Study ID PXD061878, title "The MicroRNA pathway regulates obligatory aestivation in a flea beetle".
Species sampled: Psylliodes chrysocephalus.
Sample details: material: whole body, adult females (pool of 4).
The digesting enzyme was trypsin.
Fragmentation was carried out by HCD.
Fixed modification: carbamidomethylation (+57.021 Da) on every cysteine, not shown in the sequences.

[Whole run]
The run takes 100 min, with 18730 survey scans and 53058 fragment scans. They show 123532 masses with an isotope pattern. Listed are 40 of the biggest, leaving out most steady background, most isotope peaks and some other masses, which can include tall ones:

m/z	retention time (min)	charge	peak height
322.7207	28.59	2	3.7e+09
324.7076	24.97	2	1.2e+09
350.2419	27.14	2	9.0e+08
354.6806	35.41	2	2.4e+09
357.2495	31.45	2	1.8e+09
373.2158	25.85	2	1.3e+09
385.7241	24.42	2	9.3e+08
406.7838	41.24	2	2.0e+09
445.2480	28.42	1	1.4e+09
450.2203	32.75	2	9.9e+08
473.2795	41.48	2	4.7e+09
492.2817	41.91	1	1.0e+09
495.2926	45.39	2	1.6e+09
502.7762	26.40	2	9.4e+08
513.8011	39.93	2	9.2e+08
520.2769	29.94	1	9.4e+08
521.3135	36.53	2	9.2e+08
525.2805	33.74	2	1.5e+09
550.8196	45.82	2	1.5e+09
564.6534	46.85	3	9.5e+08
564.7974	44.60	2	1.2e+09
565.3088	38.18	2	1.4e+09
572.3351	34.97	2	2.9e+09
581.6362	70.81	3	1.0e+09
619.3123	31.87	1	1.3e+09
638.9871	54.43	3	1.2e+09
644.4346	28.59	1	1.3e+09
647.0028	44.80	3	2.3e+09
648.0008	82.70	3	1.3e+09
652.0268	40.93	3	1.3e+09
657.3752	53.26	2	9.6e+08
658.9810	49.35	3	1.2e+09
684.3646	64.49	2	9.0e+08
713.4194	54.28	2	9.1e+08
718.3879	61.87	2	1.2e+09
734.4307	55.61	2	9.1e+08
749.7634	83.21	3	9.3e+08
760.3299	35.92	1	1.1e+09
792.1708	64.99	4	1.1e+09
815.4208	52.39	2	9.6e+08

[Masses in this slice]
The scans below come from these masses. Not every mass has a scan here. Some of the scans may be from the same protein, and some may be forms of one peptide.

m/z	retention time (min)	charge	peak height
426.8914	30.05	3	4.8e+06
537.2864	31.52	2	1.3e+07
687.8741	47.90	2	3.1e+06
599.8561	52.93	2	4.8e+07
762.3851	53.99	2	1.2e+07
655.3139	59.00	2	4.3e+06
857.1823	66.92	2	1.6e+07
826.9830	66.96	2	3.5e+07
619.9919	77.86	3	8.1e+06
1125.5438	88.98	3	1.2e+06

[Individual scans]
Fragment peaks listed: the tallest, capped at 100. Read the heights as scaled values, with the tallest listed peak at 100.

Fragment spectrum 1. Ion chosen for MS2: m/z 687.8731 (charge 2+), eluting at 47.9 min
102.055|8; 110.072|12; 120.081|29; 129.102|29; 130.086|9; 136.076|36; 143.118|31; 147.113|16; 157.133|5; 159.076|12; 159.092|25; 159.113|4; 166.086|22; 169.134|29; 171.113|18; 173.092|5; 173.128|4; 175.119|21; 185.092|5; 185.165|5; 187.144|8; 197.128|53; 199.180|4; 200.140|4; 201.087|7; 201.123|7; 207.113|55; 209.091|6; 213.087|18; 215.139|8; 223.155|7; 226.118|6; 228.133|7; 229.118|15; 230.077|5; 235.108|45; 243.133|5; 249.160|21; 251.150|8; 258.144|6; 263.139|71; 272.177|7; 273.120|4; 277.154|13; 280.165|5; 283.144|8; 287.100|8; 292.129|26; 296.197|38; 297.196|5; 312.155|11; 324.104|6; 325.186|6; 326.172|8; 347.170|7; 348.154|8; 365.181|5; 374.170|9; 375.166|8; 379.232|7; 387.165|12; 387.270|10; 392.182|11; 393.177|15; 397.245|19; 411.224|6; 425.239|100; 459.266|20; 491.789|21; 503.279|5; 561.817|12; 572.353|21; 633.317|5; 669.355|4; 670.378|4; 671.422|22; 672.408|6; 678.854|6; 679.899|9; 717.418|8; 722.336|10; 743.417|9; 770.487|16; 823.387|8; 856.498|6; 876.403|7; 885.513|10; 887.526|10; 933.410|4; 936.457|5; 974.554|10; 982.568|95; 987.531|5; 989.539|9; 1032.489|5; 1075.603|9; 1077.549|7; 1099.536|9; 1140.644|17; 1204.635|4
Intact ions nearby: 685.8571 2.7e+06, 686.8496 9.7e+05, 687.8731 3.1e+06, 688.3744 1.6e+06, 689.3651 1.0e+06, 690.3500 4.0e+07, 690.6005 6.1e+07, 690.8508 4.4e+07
Explained peaks: imm. F 120.08; y1 175.12; a2 207.11; b2 235.11; b3 292.13; int(PDV) 312.16; a4 365.18; b4-H2O 375.17; b4 393.18; int(PDVV) 411.22; y4 459.27; y9^2 491.79; y11-H2O^2 561.82; y5 572.35; y6 671.42; y7 770.49; y8 885.51; y9 982.57; y11 1140.64
Top hit: SFGTPDVVIGQVR
How sure: 0.99
Protein: Phosphoenolpyruvate carboxykinase [GTP] (PSYICH_LOCUS2945, A0A9P0G9B7)

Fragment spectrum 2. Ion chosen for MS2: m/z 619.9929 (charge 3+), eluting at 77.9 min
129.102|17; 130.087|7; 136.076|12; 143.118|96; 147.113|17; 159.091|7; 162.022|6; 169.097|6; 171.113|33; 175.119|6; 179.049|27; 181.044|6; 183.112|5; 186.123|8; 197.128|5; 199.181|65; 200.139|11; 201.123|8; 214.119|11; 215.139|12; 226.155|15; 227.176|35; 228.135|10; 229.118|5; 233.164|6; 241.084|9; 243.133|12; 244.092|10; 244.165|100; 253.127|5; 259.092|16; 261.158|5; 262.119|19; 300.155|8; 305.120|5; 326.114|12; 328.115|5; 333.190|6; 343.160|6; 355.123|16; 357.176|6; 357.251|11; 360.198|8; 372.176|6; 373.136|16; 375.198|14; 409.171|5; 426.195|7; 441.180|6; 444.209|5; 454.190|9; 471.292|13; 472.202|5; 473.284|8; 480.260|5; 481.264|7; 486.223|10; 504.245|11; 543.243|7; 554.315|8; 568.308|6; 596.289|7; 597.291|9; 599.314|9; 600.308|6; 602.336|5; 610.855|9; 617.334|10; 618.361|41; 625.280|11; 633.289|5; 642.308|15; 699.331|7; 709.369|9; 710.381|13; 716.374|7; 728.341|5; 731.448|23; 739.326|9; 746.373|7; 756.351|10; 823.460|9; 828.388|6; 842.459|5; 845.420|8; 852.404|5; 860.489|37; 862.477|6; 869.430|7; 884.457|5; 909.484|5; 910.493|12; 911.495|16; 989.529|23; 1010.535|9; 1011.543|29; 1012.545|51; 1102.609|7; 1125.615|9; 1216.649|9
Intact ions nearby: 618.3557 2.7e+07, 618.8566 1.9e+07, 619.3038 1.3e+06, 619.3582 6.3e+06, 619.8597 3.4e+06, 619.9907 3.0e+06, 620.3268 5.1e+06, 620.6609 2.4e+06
Explained peaks: y1-H2O 129.10; y1-NH3 130.09; a2 143.12; y1 147.11; b2 171.11; y2-H2O 226.16; y2 244.17; b3 300.16; int(ENV) 343.16; int(EEN-H2O) 355.12; int(NLE) 357.18; y3 357.25; int(IEE) 372.18; int(EEN) 373.14; y4 471.29; int(EENV) 472.20; int(ELFN) 504.25; b5 543.24; y5 618.36; b6-NH3 625.28; b6 642.31; y6 731.45; b7-NH3 739.33; b7 756.35; b8-NH3 852.40; y7 860.49; b8 869.43; y8 989.53; y9 1102.61; y10 1216.65
Top hit: GIEENVNLEELFNIPK
How sure: 0.99
Protein: Phosphoenolpyruvate carboxykinase [GTP] (PSYICH_LOCUS2945, A0A9P0G9B7)

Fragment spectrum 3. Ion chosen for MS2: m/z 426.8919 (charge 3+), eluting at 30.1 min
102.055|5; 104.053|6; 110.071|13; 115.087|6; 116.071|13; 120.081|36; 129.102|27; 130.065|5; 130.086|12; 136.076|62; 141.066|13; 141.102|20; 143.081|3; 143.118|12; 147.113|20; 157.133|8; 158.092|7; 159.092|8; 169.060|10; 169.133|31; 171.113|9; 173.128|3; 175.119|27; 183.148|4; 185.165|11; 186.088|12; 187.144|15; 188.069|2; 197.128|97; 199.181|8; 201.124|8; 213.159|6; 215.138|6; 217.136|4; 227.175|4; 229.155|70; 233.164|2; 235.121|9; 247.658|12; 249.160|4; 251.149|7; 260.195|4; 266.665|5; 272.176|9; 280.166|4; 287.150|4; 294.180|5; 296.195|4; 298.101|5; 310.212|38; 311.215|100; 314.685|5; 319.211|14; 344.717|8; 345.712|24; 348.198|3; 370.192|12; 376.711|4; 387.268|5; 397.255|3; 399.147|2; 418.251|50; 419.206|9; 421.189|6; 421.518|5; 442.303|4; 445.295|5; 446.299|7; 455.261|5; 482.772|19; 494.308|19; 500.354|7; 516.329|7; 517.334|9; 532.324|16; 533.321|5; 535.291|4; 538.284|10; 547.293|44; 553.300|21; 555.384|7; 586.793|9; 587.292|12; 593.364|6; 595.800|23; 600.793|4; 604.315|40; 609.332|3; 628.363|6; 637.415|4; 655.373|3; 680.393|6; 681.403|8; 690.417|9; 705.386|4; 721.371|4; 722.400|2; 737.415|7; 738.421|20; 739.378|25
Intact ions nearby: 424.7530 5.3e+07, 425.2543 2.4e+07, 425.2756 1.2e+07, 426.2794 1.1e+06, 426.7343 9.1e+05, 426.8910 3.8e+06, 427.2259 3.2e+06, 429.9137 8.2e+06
Explained peaks: imm. E 102.06; imm. F 120.08; a2 158.09; b2-NH3 169.06; y1 175.12; b2 186.09; y4^2 266.67; b3-NH3 298.10; y5^2 344.72; y6^2 418.25; y7^2 482.77; y4 532.32; y8-H2O^2 538.28; y8^2 547.29; y9-NH3^2 595.80; y9^2 604.32
Top hit: ANEEFRPFIR
How sure: 0.99
Protein: Protein RER1 (PSYICH_LOCUS1806, A0A9P0CK31)

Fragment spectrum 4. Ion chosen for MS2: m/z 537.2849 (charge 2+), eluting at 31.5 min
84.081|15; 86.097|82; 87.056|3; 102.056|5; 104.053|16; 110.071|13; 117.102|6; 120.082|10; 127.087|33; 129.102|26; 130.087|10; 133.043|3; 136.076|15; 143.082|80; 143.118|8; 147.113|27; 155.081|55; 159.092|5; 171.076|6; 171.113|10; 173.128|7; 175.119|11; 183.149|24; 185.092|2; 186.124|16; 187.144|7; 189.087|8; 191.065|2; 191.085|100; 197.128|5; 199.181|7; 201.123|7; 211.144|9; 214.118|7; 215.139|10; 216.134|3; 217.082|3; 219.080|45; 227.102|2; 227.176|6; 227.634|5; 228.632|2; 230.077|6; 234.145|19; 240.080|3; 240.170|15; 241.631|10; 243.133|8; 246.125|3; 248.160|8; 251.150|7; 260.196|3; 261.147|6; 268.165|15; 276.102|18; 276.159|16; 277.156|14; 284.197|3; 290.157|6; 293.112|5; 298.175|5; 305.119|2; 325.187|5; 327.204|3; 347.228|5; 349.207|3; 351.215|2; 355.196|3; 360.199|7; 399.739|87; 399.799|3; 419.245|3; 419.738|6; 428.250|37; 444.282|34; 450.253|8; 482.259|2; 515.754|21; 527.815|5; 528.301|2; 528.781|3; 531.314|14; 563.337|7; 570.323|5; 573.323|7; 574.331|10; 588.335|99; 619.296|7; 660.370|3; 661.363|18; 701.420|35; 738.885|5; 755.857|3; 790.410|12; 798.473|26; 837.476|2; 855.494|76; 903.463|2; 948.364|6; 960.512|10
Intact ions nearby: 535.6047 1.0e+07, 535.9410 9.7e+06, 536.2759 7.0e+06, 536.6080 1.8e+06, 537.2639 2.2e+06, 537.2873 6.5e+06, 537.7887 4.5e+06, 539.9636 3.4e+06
Explained peaks: imm. K-NH3 84.08; imm. L/I 86.10; imm. M 104.05; int(GP-CO) 127.09; y1-H2O 129.10; y1-NH3 130.09; int(IG-CO) 143.12; y1 147.11; int(GP) 155.08; int(IG) 171.11; int(LS-CO) 173.13; int(PI-CO) 183.15; int(SP) 185.09; a2 191.09; int(LS) 201.12; int(PI) 211.14; y2-H2O 216.13; b2 219.08; y2 234.15; int(GPI) 268.17; b3 276.10; int(SPL) 298.18; int(GPIG) 325.19; y3 347.23; y7^2 351.22; int(PIGS) 355.20; y8^2 399.74; y9-H2O^2 419.25; y9-NH3^2 419.74; y9^2 428.25; y4 444.28; y5 531.31; y6-H2O 570.32; y6 588.34; y7 701.42; y8 798.47; y9-H2O 837.48; y9 855.49
Top hit: SMGPIGSPLSK
How sure: 0.99
Protein: Phosphoenolpyruvate carboxykinase [GTP] (PSYICH_LOCUS2945, A0A9P0G9B7)

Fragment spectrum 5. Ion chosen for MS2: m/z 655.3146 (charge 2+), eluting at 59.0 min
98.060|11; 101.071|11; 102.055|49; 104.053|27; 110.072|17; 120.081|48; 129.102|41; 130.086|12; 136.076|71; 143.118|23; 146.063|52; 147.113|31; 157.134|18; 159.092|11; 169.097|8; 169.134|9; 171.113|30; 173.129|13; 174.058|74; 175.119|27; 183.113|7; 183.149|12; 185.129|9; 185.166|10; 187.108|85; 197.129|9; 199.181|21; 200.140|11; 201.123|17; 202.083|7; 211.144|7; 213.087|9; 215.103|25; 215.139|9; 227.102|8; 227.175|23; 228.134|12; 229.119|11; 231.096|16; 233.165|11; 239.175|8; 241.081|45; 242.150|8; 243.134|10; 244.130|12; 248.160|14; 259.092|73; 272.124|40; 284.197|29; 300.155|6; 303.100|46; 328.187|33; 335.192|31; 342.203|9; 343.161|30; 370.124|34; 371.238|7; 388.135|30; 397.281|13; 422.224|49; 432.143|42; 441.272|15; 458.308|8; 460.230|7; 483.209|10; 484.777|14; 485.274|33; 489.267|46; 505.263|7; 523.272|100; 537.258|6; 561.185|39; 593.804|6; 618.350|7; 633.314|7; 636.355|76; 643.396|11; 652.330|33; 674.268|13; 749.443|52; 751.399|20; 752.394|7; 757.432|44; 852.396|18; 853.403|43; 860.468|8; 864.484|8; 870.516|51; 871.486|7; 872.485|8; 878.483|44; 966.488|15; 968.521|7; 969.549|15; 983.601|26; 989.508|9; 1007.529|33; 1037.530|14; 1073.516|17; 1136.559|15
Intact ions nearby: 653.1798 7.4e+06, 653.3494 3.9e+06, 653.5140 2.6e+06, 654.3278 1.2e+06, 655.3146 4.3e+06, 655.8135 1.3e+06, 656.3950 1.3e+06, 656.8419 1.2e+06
Explained peaks: imm. E 102.06; imm. M 104.05; y1-H2O 129.10; y1-NH3 130.09; a1 146.06; y1 147.11; b1 174.06; y2 248.16; b2 303.10; y3 335.19; int(EEE-H2O) 370.12; int(EEE) 388.14; y4 422.22; b3 432.14; y5-H2O 505.26; y5 523.27; b4 561.19; y6-H2O 618.35; y6 636.36; b5 674.27; y7 749.44; y8-H2O 860.47; y8 878.48; y9-H2O 989.51; y9 1007.53; y10 1136.56
Top hit: [Acetyl]-MEEELLTSSTK
How sure: 0.99
Protein: Protein RER1 (PSYICH_LOCUS1806, A0A9P0CK31)

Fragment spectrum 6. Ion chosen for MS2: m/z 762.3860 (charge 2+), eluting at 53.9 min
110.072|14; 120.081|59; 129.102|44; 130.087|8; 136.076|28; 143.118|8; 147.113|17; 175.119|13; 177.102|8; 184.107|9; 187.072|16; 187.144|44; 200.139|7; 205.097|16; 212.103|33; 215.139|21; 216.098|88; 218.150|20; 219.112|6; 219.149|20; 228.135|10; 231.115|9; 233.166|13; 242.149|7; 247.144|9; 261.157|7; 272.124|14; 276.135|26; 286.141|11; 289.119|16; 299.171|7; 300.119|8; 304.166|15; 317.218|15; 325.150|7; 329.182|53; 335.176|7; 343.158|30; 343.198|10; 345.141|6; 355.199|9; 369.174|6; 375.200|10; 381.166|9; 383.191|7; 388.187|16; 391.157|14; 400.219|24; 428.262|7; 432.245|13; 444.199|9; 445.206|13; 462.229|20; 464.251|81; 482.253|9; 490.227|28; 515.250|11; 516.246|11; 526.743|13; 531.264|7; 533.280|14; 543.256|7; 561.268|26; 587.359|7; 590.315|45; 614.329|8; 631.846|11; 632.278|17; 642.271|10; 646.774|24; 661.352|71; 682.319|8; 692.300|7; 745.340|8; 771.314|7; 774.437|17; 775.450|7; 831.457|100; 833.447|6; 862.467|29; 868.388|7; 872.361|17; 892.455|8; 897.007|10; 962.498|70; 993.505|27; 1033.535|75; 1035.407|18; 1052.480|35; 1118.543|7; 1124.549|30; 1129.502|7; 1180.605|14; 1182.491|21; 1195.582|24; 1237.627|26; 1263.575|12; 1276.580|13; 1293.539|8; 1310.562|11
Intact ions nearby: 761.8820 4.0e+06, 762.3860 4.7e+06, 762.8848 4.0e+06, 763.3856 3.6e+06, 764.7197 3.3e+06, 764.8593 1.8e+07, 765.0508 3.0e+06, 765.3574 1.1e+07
Explained peaks: y1-H2O 129.10; y1-NH3 130.09; imm. Y 136.08; y1 147.11; b2 216.10; int(TPS) 286.14; int(NLA) 299.17; b3 329.18; int(SLPG) 355.20; b4-NH3 383.19; b4 400.22; y4 464.25; b5 531.26; b7-H2O 745.34; y8 862.47; y9 993.51; y10 1124.55; y11 1195.58
Top hit: TNLAMMTPSLPGYK
How sure: 0.95
Protein: Phosphoenolpyruvate carboxykinase [GTP] (PSYICH_LOCUS2945, A0A9P0G9B7)

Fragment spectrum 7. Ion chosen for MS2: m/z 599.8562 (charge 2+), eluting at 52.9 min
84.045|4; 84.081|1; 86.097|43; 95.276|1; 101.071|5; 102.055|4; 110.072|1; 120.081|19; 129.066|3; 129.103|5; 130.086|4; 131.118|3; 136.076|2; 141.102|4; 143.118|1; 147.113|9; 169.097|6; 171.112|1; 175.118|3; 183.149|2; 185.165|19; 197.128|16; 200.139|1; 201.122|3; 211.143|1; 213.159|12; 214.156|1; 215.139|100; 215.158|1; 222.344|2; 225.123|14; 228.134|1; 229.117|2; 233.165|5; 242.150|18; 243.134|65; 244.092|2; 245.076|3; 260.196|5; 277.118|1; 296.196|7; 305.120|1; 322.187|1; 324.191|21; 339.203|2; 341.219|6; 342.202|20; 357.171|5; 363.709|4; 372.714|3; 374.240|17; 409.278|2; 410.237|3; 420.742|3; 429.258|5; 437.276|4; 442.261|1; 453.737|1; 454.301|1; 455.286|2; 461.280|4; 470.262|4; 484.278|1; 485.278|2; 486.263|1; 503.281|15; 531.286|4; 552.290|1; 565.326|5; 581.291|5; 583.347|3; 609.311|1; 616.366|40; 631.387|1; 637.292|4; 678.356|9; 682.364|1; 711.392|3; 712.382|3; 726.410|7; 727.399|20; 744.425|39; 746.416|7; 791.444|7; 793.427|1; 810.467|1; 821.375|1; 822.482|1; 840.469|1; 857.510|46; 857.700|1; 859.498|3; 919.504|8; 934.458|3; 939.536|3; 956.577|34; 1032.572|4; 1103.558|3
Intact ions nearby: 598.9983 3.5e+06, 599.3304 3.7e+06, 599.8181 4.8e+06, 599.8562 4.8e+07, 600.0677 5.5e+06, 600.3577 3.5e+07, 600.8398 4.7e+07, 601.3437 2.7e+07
Explained peaks: imm. E-H2O 84.05; imm. K-NH3 84.08; imm. L/I 86.10; imm. Q 101.07; a1 102.06; y1-H2O 129.10; y1-NH3 130.09; y1 147.11; int(IV-CO) 185.17; int(NL-CO) 200.14; int(IV) 213.16; int(LQ-CO) 214.16; a2 215.14; b2-H2O 225.12; int(NL) 228.13; int(LQ) 242.15; b2 243.13; int(EN) 244.09; y2 260.20; b3-H2O 324.19; int(VLQ) 341.22; b3 342.20; y6-H2O^2 363.71; y6^2 372.71; y3 374.24; y7-NH3^2 420.74; y7^2 429.26; b4-H2O 437.28; int(IVLQ) 454.30; b4 455.29; int(LENL) 470.26; int(LQLE) 484.28; y4 503.28; b5 583.35; y5 616.37; y6-H2O 726.41; y6-NH3 727.40; y6 744.43; y7 857.51; y8 956.58
Top hit: EIVLQLENLK
How sure: 0.99
Protein: Phosphoenolpyruvate carboxykinase [GTP] (PSYICH_LOCUS2945, A0A9P0G9B7)

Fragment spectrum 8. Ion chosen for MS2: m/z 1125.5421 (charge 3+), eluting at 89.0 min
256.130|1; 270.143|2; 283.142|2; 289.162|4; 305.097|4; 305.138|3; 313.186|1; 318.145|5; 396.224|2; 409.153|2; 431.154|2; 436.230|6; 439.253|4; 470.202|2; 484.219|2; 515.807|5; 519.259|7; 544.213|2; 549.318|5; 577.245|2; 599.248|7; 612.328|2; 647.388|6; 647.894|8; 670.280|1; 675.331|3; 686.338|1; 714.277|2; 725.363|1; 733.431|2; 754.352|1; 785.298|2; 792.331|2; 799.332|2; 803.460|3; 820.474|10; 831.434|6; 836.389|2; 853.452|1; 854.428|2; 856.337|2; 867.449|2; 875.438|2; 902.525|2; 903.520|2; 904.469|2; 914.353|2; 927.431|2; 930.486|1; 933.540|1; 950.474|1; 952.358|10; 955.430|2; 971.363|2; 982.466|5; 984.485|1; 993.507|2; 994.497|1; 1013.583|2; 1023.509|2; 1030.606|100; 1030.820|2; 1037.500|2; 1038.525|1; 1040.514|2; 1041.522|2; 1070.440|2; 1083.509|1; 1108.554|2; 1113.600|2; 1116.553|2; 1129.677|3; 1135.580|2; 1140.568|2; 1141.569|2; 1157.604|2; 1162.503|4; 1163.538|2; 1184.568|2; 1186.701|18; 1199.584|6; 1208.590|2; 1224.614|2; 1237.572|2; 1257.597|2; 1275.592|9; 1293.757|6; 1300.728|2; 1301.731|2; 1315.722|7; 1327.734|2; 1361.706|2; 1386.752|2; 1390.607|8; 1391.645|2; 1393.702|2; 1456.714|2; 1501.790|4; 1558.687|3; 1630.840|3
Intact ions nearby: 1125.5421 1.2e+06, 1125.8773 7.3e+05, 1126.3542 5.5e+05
Explained peaks: int(PAS) 256.13; int(TPA) 270.14; y3 289.16; b3 409.15; int(WED) 431.15; y4 436.23; int(PIID) 439.25; int(DPAW) 470.20; int(PAWE) 484.22; y10^2 515.81; y5 549.32; b5 577.25; int(PAWED) 599.25; int(PAWEDA) 670.28; y7 733.43; b7 792.33; y8 820.47; y9 933.54; b8 952.36; y19-NH3^2 984.49; y10-NH3 1013.58; y10 1030.61; y20-H2O^2 1041.52; y11 1129.68; b10 1162.50; y12 1186.70; b11-H2O 1257.60; b11 1275.59; y13 1315.72; y14 1386.75; b12 1390.61; y15 1501.79; b14 1558.69; y16 1630.84
Top hit: FCTPASQCPIIDPAWEDAEGVPISAILFGGR
How sure: 0.99
Protein: Phosphoenolpyruvate carboxykinase [GTP] (PSYICH_LOCUS2945, A0A9P0G9B7)

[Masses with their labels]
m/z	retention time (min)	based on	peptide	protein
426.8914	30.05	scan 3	ANEEFRPFIR	Protein RER1 (A0A9P0CK31)
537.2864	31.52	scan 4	SMGPIGSPLSK	Phosphoenolpyruvate carboxykinase [GTP] (A0A9P0G9B7)
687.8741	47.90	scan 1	SFGTPDVVIGQVR	Phosphoenolpyruvate carboxykinase [GTP] (A0A9P0G9B7)
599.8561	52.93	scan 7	EIVLQLENLK	Phosphoenolpyruvate carboxykinase [GTP] (A0A9P0G9B7)
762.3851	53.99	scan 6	TNLAMMTPSLPGYK	Phosphoenolpyruvate carboxykinase [GTP] (A0A9P0G9B7)
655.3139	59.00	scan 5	[Acetyl]-MEEELLTSSTK	Protein RER1 (A0A9P0CK31)
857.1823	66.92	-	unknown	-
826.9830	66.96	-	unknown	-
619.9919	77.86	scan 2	GIEENVNLEELFNIPK	Phosphoenolpyruvate carboxykinase [GTP] (A0A9P0G9B7)
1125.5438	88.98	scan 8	FCTPASQCPIIDPAWEDAEGVPISAILFGGR	Phosphoenolpyruvate carboxykinase [GTP] (A0A9P0G9B7)

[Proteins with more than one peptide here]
- Scans 1, 2, 4, 6, 7 and 8: 6 peptides of Phosphoenolpyruvate carboxykinase [GTP] (PSYICH_LOCUS2945, A0A9P0G9B7). These scans cover residues 23-35, 170-180, 316-329, 431-461, 592-607 and 632-641 of its 647 residues.
- Scans 3 and 5: 2 peptides of Protein RER1 (PSYICH_LOCUS1806, A0A9P0CK31). These scans cover residues 1-11 and 103-112 of its 204 residues.